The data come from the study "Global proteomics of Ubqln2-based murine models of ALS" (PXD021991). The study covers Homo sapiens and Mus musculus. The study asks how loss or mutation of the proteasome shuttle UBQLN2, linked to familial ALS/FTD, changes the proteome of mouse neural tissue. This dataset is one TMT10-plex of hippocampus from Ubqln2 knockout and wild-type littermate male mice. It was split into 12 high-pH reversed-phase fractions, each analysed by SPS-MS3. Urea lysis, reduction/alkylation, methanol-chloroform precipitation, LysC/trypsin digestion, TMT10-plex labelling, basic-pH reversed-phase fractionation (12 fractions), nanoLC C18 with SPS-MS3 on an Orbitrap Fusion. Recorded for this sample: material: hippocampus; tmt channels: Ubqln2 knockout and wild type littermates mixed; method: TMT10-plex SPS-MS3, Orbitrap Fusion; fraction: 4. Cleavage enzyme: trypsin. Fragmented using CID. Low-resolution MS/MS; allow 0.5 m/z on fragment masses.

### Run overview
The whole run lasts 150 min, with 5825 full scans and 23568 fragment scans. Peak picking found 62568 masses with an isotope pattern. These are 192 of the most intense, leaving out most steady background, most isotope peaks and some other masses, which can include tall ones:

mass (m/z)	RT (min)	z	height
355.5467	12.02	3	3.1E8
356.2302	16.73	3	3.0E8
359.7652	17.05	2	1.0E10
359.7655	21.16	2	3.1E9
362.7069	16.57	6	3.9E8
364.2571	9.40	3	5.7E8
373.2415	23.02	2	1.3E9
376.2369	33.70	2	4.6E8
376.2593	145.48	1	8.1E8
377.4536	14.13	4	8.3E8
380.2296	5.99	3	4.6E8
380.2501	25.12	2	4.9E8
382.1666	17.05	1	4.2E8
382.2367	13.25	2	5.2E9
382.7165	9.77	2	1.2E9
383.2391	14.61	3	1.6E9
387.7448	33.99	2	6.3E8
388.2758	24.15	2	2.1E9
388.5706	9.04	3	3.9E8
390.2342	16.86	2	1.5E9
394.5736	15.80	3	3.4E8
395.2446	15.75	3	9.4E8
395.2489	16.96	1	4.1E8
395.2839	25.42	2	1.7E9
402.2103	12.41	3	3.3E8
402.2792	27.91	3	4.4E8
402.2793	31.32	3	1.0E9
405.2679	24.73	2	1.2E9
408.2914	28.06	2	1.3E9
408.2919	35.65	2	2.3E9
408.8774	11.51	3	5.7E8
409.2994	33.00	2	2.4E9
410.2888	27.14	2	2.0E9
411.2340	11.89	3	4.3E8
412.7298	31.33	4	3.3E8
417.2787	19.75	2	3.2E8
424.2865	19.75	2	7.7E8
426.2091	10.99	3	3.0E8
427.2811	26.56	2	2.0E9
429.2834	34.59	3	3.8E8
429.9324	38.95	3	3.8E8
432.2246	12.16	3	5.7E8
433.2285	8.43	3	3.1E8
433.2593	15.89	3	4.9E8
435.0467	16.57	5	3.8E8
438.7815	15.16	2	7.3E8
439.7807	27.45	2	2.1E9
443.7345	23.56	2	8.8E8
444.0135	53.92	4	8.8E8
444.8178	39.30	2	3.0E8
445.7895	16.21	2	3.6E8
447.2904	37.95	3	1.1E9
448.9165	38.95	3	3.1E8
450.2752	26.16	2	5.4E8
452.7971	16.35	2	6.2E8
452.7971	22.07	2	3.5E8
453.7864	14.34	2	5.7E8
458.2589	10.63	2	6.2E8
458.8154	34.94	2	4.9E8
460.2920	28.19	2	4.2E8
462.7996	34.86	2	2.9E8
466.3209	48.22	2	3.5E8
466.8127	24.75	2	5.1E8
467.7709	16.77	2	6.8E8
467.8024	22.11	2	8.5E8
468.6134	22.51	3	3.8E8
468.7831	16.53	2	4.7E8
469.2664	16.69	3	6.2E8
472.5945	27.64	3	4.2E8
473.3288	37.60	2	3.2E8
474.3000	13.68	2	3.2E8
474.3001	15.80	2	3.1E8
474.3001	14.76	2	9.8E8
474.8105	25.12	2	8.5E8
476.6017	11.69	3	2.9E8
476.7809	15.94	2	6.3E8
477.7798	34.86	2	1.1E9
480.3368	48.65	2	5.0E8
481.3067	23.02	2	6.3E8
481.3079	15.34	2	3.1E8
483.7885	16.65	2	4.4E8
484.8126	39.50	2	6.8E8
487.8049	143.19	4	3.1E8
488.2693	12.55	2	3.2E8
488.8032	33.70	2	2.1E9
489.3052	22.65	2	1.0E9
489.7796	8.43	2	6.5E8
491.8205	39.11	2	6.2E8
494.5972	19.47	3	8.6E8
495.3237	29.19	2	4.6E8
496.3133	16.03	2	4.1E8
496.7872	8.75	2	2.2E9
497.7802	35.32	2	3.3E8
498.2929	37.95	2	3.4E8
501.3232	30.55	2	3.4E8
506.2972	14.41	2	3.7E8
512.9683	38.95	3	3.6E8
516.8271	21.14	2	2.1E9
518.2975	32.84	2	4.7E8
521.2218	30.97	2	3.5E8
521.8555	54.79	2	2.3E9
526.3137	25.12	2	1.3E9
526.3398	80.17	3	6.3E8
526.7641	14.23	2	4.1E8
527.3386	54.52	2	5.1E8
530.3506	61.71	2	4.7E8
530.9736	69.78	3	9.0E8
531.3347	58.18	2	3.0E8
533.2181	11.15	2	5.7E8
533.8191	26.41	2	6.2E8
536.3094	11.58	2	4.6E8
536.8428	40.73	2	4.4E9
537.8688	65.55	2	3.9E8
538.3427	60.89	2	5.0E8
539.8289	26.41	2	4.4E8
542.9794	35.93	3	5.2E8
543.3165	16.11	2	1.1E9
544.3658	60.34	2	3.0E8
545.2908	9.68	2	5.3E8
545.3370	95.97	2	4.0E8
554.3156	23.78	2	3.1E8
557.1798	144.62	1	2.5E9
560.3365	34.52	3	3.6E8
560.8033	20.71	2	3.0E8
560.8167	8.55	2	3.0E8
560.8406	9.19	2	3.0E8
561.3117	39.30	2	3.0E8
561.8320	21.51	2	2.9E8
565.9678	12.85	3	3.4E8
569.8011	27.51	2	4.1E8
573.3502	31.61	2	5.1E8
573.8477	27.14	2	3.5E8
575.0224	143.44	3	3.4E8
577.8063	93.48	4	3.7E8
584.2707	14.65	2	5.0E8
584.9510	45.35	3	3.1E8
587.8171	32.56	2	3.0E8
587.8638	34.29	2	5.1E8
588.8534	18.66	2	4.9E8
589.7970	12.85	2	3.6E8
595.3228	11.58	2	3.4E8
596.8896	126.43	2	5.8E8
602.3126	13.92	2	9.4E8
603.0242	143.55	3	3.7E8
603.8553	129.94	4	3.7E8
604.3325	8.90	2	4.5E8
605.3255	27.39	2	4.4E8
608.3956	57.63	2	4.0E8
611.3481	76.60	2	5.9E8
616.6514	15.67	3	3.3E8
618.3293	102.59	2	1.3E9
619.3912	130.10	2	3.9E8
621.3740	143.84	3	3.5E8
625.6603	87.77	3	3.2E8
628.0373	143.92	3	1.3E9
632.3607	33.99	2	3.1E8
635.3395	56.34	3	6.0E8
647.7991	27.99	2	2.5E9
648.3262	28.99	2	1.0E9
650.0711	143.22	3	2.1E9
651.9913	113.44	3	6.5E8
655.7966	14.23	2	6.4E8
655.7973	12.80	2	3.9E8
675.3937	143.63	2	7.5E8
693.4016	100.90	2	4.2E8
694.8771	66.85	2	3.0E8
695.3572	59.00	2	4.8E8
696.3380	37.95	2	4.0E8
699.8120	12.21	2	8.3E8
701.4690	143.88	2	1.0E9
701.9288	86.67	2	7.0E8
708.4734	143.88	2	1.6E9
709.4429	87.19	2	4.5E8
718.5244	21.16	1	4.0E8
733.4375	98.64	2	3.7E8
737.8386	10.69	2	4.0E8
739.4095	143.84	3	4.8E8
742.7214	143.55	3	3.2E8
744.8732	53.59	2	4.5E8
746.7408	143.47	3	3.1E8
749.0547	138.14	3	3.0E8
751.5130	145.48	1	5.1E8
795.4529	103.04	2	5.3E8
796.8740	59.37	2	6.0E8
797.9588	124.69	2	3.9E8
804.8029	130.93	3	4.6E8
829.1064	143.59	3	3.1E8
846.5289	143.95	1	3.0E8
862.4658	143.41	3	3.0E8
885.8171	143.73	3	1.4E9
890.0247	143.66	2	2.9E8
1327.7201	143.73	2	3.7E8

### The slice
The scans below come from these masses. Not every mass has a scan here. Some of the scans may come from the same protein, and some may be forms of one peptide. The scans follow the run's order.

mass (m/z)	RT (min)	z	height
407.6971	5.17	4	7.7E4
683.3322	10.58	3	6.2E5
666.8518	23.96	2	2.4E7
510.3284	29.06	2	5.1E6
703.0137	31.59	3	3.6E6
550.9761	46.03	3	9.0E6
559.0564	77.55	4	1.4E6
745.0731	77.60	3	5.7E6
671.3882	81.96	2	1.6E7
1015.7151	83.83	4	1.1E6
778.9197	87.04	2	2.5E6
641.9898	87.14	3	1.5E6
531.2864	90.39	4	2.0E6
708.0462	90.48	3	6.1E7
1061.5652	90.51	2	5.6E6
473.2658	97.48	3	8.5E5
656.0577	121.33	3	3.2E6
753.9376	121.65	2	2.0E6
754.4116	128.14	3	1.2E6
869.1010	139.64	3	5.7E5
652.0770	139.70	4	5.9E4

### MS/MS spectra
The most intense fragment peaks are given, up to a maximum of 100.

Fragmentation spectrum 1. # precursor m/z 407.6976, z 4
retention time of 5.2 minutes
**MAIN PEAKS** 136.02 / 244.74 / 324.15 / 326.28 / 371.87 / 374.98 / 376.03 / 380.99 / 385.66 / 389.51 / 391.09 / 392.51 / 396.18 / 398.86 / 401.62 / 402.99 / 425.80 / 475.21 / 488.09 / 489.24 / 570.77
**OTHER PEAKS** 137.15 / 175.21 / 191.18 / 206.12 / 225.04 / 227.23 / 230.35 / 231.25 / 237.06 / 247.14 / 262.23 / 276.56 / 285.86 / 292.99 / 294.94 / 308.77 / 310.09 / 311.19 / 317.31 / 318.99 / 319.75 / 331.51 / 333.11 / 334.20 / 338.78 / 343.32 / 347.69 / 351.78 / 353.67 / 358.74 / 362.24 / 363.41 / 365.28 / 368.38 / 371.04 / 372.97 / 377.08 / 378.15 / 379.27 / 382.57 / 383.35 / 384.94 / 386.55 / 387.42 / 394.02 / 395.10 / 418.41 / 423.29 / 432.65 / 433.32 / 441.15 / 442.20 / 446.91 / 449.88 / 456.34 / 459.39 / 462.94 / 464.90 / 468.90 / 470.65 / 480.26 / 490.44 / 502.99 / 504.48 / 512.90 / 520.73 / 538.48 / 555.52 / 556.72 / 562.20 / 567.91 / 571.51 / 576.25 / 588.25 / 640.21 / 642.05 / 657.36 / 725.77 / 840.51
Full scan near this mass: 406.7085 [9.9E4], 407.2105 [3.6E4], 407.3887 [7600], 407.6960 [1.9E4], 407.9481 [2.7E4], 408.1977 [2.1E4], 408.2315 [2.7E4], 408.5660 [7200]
Candidate: (+229.16)-QTEHDHYPESR
Chance of being right: 99%
Peak identities: {"175.21": "y1", "262.23": "y2", "391.09": "y3", "488.09": "y4", "244.74": "y4^2+", "326.28": "y5^2+", "459.39": "b2", "588.25": "b3", "840.51": "b5", "489.24": "b6^2+", "570.77": "b7^2+", "380.99": "b7^3+", "385.66": "y6-H2O^2+", "480.26": "b6-H2O^2+", "136.02": "Y immonium"}

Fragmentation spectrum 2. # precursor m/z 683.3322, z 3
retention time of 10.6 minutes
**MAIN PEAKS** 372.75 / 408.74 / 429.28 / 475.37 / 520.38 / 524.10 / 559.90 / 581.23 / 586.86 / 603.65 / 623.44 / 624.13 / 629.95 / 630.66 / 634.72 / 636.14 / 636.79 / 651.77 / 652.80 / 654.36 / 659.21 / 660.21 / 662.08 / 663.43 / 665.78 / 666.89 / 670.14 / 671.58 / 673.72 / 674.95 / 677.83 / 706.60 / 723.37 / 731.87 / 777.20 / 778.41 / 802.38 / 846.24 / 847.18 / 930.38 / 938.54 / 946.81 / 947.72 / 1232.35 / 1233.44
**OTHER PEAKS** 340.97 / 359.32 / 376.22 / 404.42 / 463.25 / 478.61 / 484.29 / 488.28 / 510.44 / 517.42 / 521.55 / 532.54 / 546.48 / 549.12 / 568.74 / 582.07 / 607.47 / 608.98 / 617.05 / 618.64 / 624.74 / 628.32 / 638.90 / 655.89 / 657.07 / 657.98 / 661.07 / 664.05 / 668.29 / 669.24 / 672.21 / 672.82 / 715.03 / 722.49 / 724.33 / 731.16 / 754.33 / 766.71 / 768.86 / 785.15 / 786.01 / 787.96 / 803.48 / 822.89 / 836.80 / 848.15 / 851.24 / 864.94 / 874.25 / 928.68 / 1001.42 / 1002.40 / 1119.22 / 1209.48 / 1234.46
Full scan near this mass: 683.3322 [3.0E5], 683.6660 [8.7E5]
Candidate: (+229.16)-ERGEDC(+57.02)AAQAQQATQR
Chance of being right: 99%
Peak identities: {"404.42": "y3", "475.37": "y4", "802.38": "y7", "930.38": "y8", "1001.42": "y9", "617.05": "y11^2+", "359.32": "b1", "408.74": "b5^2+", "559.90": "b8^2+", "624.13": "b9^2+", "659.21": "b10^2+", "723.37": "b11^2+", "822.89": "b13^2+", "803.48": "y7 M+1"}

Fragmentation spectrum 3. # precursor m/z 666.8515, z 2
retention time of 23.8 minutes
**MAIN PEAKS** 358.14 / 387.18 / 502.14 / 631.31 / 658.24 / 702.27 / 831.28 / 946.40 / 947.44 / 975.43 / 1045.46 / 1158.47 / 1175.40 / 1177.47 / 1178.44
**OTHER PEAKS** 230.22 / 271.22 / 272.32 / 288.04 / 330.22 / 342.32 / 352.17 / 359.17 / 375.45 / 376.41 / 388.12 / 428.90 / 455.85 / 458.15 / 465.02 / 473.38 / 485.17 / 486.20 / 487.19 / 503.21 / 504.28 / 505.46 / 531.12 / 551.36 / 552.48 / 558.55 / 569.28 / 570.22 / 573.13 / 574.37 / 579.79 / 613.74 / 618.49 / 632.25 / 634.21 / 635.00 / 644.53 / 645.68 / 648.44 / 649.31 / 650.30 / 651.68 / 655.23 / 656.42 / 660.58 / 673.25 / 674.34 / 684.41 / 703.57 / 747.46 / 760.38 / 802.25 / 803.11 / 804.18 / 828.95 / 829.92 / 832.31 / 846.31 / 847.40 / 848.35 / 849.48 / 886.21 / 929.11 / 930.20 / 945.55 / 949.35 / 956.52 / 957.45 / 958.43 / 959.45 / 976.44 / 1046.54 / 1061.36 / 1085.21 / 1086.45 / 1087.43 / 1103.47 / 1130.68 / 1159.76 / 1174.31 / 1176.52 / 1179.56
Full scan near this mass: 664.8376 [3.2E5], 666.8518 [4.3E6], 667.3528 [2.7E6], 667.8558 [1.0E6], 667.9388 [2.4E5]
Candidate: (+229.16)-QQSEEDVLR
Chance of being right: 99%
Peak identities: {"387.18": "y3", "502.14": "y4", "631.31": "y5", "847.40": "y7", "975.43": "y8", "358.14": "b1", "486.20": "b2", "573.13": "b3", "702.27": "b4", "831.28": "b5", "946.40": "b6", "1045.46": "b7", "1158.47": "b8", "485.17": "y4-NH3", "957.45": "y8-H2O", "958.43": "y8-NH3", "330.22": "a1", "674.34": "a4", "658.24": "precursor-H2O^2+", "359.17": "b1 M+1", "388.12": "y3 M+1", "487.19": "b2 M+1", "503.21": "y4 M+1", "632.25": "y5 M+1", "832.31": "b5 M+1", "848.35": "y7 M+1", "947.44": "b6 M+1", "959.45": "y8-NH3 M+1", "976.44": "y8 M+1", "1046.54": "b7 M+1"}

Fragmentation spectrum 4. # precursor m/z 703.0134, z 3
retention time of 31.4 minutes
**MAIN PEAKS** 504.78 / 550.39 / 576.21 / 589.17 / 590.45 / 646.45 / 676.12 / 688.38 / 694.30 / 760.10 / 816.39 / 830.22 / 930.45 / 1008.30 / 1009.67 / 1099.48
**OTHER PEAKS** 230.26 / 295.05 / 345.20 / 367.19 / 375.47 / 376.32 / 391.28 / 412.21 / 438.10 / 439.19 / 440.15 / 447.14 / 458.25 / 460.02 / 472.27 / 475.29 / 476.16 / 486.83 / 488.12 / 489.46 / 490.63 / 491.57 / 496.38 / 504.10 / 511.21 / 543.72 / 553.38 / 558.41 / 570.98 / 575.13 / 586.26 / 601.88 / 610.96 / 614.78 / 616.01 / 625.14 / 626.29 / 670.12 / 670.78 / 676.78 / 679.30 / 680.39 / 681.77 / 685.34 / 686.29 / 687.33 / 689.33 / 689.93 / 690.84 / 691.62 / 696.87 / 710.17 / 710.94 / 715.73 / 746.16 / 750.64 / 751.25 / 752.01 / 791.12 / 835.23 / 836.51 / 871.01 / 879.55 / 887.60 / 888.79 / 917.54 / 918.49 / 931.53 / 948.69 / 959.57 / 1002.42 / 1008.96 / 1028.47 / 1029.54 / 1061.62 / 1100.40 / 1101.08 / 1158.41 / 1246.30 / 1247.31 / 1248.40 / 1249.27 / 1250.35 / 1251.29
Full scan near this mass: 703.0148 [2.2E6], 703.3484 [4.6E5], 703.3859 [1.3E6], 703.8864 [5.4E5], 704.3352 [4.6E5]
Candidate: (+229.16)-HAPGTGEEPDAQVPTSER
Chance of being right: 99%
Peak identities: {"391.28": "y3", "589.17": "y5", "688.38": "y6", "816.39": "y7", "1002.42": "y9", "1099.48": "y10", "550.39": "y10^2+", "614.78": "y11^2+", "679.30": "y12^2+", "871.01": "y17^2+", "367.19": "b1", "438.10": "b2", "879.55": "b7", "1008.30": "b8", "504.78": "b8^2+", "610.96": "b10^2+", "646.45": "b11^2+", "710.17": "b12^2+", "760.10": "b13^2+", "439.19": "b2 M+1", "689.33": "y6 M+1", "1100.40": "y10 M+1"}

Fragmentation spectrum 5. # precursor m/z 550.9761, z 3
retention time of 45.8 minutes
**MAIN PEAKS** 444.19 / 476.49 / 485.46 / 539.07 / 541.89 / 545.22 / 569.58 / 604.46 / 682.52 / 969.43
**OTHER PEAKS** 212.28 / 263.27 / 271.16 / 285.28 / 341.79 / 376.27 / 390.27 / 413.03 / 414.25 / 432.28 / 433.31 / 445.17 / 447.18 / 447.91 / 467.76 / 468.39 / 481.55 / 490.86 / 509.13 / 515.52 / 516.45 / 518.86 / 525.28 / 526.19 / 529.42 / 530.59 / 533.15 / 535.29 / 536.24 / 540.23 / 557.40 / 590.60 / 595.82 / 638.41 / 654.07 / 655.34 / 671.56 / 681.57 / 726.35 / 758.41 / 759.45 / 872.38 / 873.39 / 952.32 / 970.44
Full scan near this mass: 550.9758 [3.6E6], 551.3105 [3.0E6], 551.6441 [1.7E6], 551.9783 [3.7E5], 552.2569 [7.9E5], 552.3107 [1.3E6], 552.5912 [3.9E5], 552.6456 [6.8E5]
Candidate: (+229.16)-TTHLPNSNLPATR
Chance of being right: 99%
Peak identities: {"444.19": "y4", "557.40": "y5", "671.56": "y6", "758.41": "y7", "872.38": "y8", "969.43": "y9", "485.46": "y9^2+", "541.89": "y10^2+", "569.58": "b3", "285.28": "b3^2+", "682.52": "b4", "341.79": "b4^2+", "447.18": "b6^2+", "490.86": "b7^2+", "604.46": "b9^2+", "476.49": "y9-H2O^2+", "539.07": "b8-H2O^2+", "545.22": "precursor-H2O^3+", "445.17": "y4 M+1", "759.45": "y7 M+1", "873.39": "y8 M+1", "970.44": "y9 M+1"}

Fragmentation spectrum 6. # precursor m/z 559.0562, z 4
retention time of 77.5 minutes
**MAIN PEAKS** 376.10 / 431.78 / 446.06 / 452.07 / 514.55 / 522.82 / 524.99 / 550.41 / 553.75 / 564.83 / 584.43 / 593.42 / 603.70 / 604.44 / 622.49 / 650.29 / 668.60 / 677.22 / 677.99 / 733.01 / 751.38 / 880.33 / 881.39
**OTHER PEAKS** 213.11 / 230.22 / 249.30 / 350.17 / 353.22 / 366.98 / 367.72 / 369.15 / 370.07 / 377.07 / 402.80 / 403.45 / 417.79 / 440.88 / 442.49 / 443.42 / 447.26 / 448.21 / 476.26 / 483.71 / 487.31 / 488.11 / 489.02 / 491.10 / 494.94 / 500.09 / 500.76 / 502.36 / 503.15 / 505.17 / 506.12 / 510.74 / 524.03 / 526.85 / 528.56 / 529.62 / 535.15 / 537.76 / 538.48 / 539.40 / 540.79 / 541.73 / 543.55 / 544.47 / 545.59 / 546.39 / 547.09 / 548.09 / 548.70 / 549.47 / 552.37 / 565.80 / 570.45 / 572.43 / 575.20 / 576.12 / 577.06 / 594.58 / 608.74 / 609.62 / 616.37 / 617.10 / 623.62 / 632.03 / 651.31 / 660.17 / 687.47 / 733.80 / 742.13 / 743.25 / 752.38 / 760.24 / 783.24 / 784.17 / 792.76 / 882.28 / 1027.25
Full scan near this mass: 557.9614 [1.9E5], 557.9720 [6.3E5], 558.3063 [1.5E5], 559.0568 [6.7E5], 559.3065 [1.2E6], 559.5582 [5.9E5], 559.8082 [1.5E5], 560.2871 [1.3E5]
Candidate: (+229.16)-EAGYTEFTGPPQK(+229.16)PPR
Chance of being right: 99%
Peak identities: {"369.15": "y3", "524.99": "y7^2+", "553.75": "y8^2+", "603.70": "y9^2+", "677.22": "y10^2+", "452.07": "y10^3+", "742.13": "y11^2+", "487.31": "b3", "650.29": "b4", "751.38": "b5", "880.33": "b6", "440.88": "b6^2+", "564.83": "b8^2+", "593.42": "b9^2+", "668.60": "y10-H2O^2+", "733.01": "y11-H2O^2+", "584.43": "b9-H2O^2+", "370.07": "y3 M+1", "651.31": "b4 M+1", "752.38": "b5 M+1", "881.39": "b6 M+1"}

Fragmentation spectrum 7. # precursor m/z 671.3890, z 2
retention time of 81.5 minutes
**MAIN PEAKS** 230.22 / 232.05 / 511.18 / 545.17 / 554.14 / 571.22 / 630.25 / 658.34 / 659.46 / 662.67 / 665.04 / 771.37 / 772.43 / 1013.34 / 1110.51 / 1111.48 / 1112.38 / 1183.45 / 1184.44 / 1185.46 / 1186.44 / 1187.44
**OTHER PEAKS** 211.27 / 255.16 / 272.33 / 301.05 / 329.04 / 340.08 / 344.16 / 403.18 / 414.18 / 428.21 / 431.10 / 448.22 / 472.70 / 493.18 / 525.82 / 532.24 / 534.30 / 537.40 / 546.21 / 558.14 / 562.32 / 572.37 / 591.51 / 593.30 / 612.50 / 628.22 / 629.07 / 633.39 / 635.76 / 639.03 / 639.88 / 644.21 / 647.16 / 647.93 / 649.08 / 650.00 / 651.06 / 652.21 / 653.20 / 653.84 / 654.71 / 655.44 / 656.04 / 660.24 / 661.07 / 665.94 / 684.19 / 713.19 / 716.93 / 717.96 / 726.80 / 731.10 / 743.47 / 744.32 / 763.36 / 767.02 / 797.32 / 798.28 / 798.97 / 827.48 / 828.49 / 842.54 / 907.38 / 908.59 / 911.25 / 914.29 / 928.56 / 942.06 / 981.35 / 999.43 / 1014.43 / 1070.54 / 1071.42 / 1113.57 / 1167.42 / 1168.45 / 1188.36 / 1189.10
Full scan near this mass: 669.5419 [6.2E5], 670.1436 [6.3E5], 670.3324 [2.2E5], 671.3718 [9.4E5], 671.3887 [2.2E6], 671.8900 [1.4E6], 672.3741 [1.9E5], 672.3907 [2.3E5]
Candidate: (+229.16)-GGSNLIPLEGR
Chance of being right: 99%
Peak identities: {"232.05": "y2", "571.22": "y5", "684.19": "y6", "797.32": "y7", "344.16": "b2", "431.10": "b3", "545.17": "b4", "658.34": "b5", "771.37": "b6", "1110.51": "b9", "554.14": "y5-NH3", "403.18": "a3", "630.25": "a5", "662.67": "precursor-H2O^2+", "546.21": "b4 M+1", "572.37": "y5 M+1", "659.46": "b5 M+1", "772.43": "b6 M+1", "1111.48": "b9 M+1"}

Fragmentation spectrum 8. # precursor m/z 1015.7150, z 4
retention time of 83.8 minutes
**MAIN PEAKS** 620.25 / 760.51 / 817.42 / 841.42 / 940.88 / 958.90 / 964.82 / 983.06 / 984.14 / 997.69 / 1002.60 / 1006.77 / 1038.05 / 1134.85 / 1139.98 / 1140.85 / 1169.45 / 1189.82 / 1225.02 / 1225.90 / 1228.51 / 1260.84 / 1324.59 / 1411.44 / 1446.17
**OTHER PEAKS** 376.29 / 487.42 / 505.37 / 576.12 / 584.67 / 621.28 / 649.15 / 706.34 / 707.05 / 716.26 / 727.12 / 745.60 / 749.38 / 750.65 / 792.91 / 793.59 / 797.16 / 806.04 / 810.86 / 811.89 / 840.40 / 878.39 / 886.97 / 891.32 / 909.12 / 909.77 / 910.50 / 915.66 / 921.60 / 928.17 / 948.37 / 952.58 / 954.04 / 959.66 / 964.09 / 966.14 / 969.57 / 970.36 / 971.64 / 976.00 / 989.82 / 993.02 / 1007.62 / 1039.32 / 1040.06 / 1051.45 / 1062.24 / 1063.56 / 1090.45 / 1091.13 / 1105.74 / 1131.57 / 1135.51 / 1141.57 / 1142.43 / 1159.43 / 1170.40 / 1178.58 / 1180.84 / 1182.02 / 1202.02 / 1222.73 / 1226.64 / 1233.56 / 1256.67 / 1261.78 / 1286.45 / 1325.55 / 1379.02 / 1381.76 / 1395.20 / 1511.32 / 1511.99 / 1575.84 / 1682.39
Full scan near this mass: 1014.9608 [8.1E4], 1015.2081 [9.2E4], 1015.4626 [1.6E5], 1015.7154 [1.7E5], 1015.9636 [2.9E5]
Candidate: (+229.16)-QENDPDQTQGQHGC(+57.02)LANGVVAAQNQMEC(+57.02)EDEK(+229.16) as its M+1 isotope
Chance of being right: 99%
Peak identities: {"376.29": "y1", "505.37": "y2", "620.25": "y3", "749.38": "y4", "909.12": "y5", "1038.05": "y6", "1169.45": "y7", "1411.44": "y9", "806.04": "y11^2+", "841.42": "y12^2+", "940.88": "y14^2+", "1226.64": "y20^2+", "716.26": "b4", "969.57": "b15^2+", "1062.24": "b17^2+", "1090.45": "b18^2+", "1139.98": "b19^2+", "1189.82": "b20^2+", "1225.02": "b21^2+", "1260.84": "b22^2+", "1381.76": "b24^2+", "1511.32": "b26^2+", "1575.84": "b27^2+", "1039.32": "b7-NH3", "1324.59": "b23^2+ or b10-H2O", "621.28": "y3 M+1", "1170.40": "y7 M+1"}

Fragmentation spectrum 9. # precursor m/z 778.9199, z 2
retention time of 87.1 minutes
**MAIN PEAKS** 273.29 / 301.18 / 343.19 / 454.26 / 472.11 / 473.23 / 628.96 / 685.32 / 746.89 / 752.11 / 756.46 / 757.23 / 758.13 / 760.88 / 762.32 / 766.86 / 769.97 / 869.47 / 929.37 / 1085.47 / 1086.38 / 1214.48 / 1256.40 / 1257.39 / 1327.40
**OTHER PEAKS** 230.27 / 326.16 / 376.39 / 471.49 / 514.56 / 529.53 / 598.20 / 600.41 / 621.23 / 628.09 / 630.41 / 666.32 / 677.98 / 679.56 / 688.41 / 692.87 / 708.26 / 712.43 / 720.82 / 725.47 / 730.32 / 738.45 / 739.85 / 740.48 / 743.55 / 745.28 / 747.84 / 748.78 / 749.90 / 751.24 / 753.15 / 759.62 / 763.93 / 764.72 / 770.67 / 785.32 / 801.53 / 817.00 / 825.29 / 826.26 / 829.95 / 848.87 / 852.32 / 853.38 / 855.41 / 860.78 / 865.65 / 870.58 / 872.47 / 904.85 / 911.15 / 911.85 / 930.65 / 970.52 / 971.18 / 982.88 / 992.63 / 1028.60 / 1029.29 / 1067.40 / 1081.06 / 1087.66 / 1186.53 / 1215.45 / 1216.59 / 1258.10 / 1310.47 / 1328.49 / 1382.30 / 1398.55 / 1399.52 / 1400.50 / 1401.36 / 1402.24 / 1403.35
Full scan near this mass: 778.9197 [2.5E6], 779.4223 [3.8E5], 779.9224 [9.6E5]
Candidate: (+229.16)-APMVGALTDEPAR
Chance of being right: 99%
Peak identities: {"343.19": "y3", "472.11": "y4", "688.41": "y6", "872.47": "y8", "929.37": "y9", "1028.60": "y10", "1256.40": "y12", "628.96": "y12^2+", "301.18": "b1", "628.09": "b4", "685.32": "b5", "756.46": "b6", "869.47": "b7", "970.52": "b8", "1085.47": "b9", "1214.48": "b10", "326.16": "y3-NH3", "454.26": "y4-H2O", "855.41": "y8-NH3", "738.45": "b6-H2O", "1067.40": "b9-H2O", "273.29": "a1", "600.41": "a4", "769.97": "precursor-H2O^2+", "473.23": "y4 M+1", "870.58": "b7 M+1", "1086.38": "b9 M+1", "1215.45": "b10 M+1", "1257.39": "y12 M+1"}

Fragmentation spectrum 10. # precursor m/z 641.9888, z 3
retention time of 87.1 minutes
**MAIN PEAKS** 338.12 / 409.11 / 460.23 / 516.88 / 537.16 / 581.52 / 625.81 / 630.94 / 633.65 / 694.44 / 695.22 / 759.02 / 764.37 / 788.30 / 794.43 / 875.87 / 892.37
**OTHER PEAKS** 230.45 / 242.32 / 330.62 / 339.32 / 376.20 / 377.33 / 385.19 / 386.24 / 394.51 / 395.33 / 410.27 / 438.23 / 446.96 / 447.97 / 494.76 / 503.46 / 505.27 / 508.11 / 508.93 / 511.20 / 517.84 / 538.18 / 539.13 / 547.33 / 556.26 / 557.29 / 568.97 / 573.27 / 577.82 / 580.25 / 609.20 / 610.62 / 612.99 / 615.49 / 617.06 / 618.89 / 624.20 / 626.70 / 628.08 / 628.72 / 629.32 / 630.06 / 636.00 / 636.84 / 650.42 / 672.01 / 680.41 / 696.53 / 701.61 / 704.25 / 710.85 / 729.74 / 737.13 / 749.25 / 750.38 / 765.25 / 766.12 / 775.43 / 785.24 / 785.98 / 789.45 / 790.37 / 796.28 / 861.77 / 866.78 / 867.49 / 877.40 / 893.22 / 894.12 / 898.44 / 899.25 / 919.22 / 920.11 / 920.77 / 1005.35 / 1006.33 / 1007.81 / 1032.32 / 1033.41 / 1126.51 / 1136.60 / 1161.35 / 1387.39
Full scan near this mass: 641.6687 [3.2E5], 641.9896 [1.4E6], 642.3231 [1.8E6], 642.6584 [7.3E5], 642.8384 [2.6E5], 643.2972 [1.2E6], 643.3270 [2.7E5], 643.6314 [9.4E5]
Candidate: (+229.16)-DGSGNQMLQNIQAYR
Chance of being right: 99%
Peak identities: {"338.12": "y2", "409.11": "y3", "537.16": "y4", "650.42": "y5", "764.37": "y6", "892.37": "y7", "1136.60": "y9", "788.30": "b6", "919.22": "b7", "460.23": "b7^2+", "516.88": "b8^2+", "694.44": "b11^2+", "875.87": "b14^2+", "636.00": "precursor-H2O^3+", "410.27": "y3 M+1", "538.18": "y4 M+1", "765.25": "y6 M+1", "789.45": "b6 M+1", "893.22": "y7 M+1", "920.11": "b7 M+1"}

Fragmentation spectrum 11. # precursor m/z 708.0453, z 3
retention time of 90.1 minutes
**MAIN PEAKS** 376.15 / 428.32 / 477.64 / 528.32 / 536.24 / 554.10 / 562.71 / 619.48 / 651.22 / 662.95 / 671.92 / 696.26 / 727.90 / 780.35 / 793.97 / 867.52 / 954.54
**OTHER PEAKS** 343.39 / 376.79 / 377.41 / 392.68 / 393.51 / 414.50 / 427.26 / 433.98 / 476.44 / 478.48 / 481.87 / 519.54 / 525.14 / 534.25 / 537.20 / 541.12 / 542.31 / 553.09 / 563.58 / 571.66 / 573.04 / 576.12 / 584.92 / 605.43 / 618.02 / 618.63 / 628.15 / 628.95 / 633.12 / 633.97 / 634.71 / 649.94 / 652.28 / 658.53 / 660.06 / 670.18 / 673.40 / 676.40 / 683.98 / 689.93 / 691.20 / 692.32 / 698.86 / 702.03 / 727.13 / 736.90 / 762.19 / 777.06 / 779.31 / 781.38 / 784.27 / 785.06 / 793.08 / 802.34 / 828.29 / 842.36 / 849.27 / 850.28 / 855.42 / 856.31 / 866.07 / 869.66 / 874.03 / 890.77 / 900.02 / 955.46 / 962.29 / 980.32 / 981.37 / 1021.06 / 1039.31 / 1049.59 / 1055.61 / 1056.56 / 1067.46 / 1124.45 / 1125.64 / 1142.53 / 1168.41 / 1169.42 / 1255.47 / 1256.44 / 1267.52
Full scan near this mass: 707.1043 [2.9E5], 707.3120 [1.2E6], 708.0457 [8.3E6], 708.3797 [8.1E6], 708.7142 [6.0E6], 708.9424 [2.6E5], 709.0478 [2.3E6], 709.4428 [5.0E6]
Candidate: (+229.16)-LAQQNAVTSLSEDC(+57.02)K(+229.16)
Chance of being right: 99%
Peak identities: {"376.15": "y1", "536.24": "y2", "651.22": "y3", "780.35": "y4", "867.52": "y5", "1067.46": "y7", "534.25": "y7^2+", "584.92": "y8^2+", "855.42": "b6", "428.32": "b6^2+", "954.54": "b7", "477.64": "b7^2+", "1055.61": "b8", "528.32": "b8^2+", "1142.53": "b9", "628.15": "b10^2+", "671.92": "b11^2+", "793.97": "b13^2+", "874.03": "b14^2+", "849.27": "y5-H2O", "562.71": "b9-H2O^2+", "619.48": "b10-H2O^2+", "662.95": "b11-H2O^2+", "537.20": "y2 M+1", "781.38": "y4 M+1", "850.28": "y5-H2O M+1", "856.31": "b6 M+1", "955.46": "b7 M+1", "1056.56": "b8 M+1"}

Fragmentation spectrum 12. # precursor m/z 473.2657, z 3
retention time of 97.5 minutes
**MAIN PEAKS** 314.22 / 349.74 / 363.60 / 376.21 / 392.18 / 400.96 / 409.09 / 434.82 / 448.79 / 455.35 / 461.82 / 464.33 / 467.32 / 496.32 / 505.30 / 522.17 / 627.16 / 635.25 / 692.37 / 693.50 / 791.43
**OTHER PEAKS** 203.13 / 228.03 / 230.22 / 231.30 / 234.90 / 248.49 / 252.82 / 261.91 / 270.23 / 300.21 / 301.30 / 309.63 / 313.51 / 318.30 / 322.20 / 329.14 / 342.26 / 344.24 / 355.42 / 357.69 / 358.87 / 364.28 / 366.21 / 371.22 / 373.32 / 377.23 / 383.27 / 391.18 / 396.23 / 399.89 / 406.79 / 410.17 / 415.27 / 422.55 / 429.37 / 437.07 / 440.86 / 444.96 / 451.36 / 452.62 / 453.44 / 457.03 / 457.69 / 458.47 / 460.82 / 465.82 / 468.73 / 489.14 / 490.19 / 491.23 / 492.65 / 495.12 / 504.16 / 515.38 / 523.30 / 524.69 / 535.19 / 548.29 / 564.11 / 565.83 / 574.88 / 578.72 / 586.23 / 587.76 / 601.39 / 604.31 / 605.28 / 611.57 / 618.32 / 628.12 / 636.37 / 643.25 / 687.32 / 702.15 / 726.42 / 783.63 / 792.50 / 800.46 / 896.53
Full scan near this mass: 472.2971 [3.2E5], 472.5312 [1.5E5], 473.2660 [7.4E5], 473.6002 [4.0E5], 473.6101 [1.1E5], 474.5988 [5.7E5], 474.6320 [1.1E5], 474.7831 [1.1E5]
Candidate: (+229.16)-EHMVGIIFSR
Chance of being right: 99%
Peak identities: {"409.09": "y3", "522.17": "y4", "635.25": "y5", "692.37": "y6", "791.43": "y7", "461.82": "y8^2+", "358.87": "b1", "248.49": "b2^2+", "627.16": "b3", "314.22": "b3^2+", "363.60": "b4^2+", "392.18": "b5^2+", "448.79": "b6^2+", "505.30": "b7^2+", "496.32": "b2 or b7-H2O^2+", "467.32": "precursor-H2O^3+", "410.17": "y3 M+1", "523.30": "y4 M+1", "628.12": "b3 M+1", "636.37": "y5 M+1", "693.50": "y6 M+1", "792.50": "y7 M+1"}

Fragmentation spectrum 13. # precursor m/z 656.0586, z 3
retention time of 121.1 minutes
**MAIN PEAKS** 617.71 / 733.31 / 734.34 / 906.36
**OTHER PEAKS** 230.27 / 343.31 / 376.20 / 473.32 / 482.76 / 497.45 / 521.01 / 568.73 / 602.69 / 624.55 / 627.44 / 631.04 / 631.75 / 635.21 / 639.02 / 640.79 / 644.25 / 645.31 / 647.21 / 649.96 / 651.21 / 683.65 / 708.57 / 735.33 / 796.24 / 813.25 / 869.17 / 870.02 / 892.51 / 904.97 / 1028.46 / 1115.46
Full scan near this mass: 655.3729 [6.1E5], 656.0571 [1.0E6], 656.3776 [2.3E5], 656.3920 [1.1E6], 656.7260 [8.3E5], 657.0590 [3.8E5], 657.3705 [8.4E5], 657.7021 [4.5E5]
Candidate: (+229.16)-LILRPQAPDPMEK(+229.16)
Chance of being right: 80%
Competing matches: anything else (20%)
Peak identities: {"376.20": "y1", "733.31": "y4", "617.71": "b9^2+", "734.34": "y4 M+1"}

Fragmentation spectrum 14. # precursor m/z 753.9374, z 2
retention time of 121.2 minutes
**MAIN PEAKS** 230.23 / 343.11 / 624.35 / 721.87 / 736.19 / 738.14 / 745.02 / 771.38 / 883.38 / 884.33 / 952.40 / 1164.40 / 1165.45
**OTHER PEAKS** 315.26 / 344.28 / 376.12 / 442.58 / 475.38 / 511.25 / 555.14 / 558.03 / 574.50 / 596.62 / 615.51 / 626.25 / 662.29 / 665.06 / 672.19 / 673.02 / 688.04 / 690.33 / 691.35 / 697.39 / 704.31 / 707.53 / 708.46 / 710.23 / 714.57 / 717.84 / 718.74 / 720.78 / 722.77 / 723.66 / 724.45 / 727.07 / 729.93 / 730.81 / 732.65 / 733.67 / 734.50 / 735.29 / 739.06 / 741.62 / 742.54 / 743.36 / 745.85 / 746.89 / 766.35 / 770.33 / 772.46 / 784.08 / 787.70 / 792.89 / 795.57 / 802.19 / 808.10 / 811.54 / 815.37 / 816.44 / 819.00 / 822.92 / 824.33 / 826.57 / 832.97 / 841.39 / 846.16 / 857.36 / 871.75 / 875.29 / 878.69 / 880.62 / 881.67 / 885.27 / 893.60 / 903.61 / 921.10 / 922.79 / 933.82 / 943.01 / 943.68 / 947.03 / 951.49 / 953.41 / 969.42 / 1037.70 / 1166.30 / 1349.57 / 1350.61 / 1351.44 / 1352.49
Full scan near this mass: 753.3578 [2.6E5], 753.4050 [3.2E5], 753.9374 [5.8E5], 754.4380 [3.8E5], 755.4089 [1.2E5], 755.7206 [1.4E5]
Candidate: (+229.16)-LPALPC(+57.02)APPSVR
Chance of being right: 95%
Peak identities: {"555.14": "y5", "626.25": "y6", "883.38": "y8", "1164.40": "y11", "343.11": "b1", "511.25": "b3", "624.35": "b4", "952.40": "b7", "315.26": "a1", "745.02": "precursor-H2O^2+", "884.33": "y8 M+1", "953.41": "b7 M+1", "1165.45": "y11 M+1"}

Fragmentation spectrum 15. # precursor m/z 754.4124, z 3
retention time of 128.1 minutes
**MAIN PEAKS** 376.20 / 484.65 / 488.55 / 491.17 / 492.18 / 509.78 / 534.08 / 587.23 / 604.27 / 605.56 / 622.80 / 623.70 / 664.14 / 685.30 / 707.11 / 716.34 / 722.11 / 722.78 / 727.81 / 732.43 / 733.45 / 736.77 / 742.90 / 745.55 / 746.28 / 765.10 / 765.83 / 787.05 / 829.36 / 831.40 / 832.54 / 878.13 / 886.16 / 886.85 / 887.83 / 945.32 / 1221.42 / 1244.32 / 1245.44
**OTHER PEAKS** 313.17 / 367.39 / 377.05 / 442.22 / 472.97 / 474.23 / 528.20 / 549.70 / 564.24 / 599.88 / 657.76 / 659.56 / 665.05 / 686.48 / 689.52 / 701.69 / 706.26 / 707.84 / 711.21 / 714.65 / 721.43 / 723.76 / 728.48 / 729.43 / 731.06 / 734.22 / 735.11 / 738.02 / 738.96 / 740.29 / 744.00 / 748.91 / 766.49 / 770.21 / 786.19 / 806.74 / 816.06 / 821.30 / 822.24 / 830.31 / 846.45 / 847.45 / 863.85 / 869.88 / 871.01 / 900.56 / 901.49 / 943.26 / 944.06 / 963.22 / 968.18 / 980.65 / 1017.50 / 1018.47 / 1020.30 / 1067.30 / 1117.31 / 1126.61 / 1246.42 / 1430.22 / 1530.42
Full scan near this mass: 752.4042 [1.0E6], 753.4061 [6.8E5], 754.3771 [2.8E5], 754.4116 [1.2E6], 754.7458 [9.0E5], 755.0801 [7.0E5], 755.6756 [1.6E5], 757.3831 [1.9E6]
Candidate: (+229.16)-AVGEVTNSEGAWVQLDK(+229.16)
Chance of being right: 99%
Peak identities: {"376.20": "y1", "491.17": "y2", "604.27": "y3", "732.43": "y4", "831.40": "y5", "1017.50": "y6", "685.30": "b5", "622.80": "b11^2+", "716.34": "b12^2+", "765.83": "b13^2+", "886.16": "b15^2+", "474.23": "y2-NH3", "564.24": "y8-H2O^2+", "549.70": "b9-H2O^2+", "587.23": "b10^2+ or y3-NH3", "829.36": "b14^2+ or y13-H2O^2+", "377.05": "y1 M+1", "492.18": "y2 M+1", "686.48": "b5 M+1", "733.45": "y4 M+1", "832.54": "y5 M+1"}

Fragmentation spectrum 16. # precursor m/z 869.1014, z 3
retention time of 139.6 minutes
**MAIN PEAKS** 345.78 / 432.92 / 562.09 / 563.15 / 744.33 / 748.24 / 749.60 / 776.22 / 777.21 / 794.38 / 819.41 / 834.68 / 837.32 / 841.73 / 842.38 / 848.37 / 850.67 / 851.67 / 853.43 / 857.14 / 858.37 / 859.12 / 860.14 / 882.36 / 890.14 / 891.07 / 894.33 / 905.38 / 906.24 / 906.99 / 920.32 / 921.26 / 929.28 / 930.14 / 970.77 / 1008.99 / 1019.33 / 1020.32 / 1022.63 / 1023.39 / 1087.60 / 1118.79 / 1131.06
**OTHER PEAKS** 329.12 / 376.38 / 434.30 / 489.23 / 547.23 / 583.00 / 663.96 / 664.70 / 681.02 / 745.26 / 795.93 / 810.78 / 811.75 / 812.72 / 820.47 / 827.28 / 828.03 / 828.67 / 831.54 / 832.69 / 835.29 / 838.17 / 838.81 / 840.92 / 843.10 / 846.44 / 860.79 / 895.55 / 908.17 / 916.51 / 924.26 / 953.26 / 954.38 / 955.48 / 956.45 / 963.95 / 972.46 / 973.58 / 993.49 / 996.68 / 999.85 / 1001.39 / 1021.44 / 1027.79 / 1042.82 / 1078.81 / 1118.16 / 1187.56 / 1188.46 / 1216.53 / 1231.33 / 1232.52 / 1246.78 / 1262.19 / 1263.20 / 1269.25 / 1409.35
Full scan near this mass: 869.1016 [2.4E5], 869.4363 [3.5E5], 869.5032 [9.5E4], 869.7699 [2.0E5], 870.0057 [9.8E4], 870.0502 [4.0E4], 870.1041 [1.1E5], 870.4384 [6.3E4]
Candidate: (+229.16)-AAGSFLEPTQQQVEAAWESGGGR
Chance of being right: 99%
Peak identities: {"562.09": "y6", "748.24": "y7", "819.41": "y8", "1019.33": "y10", "850.67": "y16^2+", "776.22": "b6", "905.38": "b7", "744.33": "b12^2+", "794.38": "b13^2+", "894.33": "b15^2+", "929.28": "b16^2+", "1022.63": "b17^2+", "1187.56": "b21^2+", "329.12": "y4-NH3", "1001.39": "y10-H2O", "563.15": "y6 M+1", "820.47": "y8 M+1", "906.24": "b7 M+1"}

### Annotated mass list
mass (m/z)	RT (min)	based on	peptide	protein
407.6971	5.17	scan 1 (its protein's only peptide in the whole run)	(+229.16)-QTEHDHYPESR	Dync2h1 (rests on one peptide)
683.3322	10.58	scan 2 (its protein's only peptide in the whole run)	(+229.16)-ERGEDC(+57.02)AAQAQQATQR	Lzts2 (rests on one peptide)
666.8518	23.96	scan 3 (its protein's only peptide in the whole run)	(+229.16)-QQSEEDVLR	CELF5 (rests on one peptide)
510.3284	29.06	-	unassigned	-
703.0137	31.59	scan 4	(+229.16)-HAPGTGEEPDAQVPTSER	Islr2
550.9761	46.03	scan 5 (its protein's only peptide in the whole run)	(+229.16)-TTHLPNSNLPATR	Kcnd3 (rests on one peptide)
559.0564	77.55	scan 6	(+229.16)-EAGYTEFTGPPQK(+229.16)PPR	Ptk2b
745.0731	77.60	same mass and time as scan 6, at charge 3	(+229.16)-EAGYTEFTGPPQK(+229.16)PPR	Ptk2b
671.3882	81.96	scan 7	(+229.16)-GGSNLIPLEGR	Exoc7
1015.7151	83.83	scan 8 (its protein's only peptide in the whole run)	(+229.16)-QENDPDQTQGQHGC(+57.02)LANGVVAAQNQMEC(+57.02)EDEK(+229.16) as its M+1 isotope	Fgd4 (rests on one peptide)
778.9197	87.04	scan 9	(+229.16)-APMVGALTDEPAR	Ppp1r3f
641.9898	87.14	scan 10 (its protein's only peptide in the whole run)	(+229.16)-DGSGNQMLQNIQAYR	Vps13a (rests on one peptide)
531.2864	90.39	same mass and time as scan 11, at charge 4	(+229.16)-LAQQNAVTSLSEDC(+57.02)K(+229.16)	Ptk2b
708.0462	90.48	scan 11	(+229.16)-LAQQNAVTSLSEDC(+57.02)K(+229.16)	Ptk2b
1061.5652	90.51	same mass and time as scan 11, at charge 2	(+229.16)-LAQQNAVTSLSEDC(+57.02)K(+229.16)	Ptk2b
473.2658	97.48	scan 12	(+229.16)-EHMVGIIFSR	Mycbp2
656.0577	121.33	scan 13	(+229.16)-LILRPQAPDPMEK(+229.16) (uncertain)	Islr2, if the peptide is right
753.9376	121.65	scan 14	(+229.16)-LPALPC(+57.02)APPSVR	Islr2
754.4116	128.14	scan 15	(+229.16)-AVGEVTNSEGAWVQLDK(+229.16)	Mycbp2
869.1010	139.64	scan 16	(+229.16)-AAGSFLEPTQQQVEAAWESGGGR	Ppp1r3f
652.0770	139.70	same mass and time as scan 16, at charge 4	(+229.16)-AAGSFLEPTQQQVEAAWESGGGR	Ppp1r3f

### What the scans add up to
- Scans 4 and 14: 2 peptides of Immunoglobulin superfamily containing leucine-rich repeat protein 2 (Islr2, Q5RKR3). These scans cover residues 225-236 and 381-398 of its 745 residues. Scan 13 may belong here too.
- Scans 6 and 11: 2 peptides of Protein-tyrosine kinase 2-beta (Ptk2b, Q9QVP9). These scans cover residues 846-861 and 959-973 of its 1009 residues.
- Scans 9 and 16: 2 peptides of Protein phosphatase 1 regulatory subunit 3F (Ppp1r3f, Q9JIG4). These scans cover residues 438-460 and 462-474 of its 799 residues.
- Scans 12 and 15: 2 peptides of E3 ubiquitin-protein ligase MYCBP2 (Mycbp2, Q7TPH6). These scans cover residues 2645-2661 and 4021-4030 of its 4749 residues.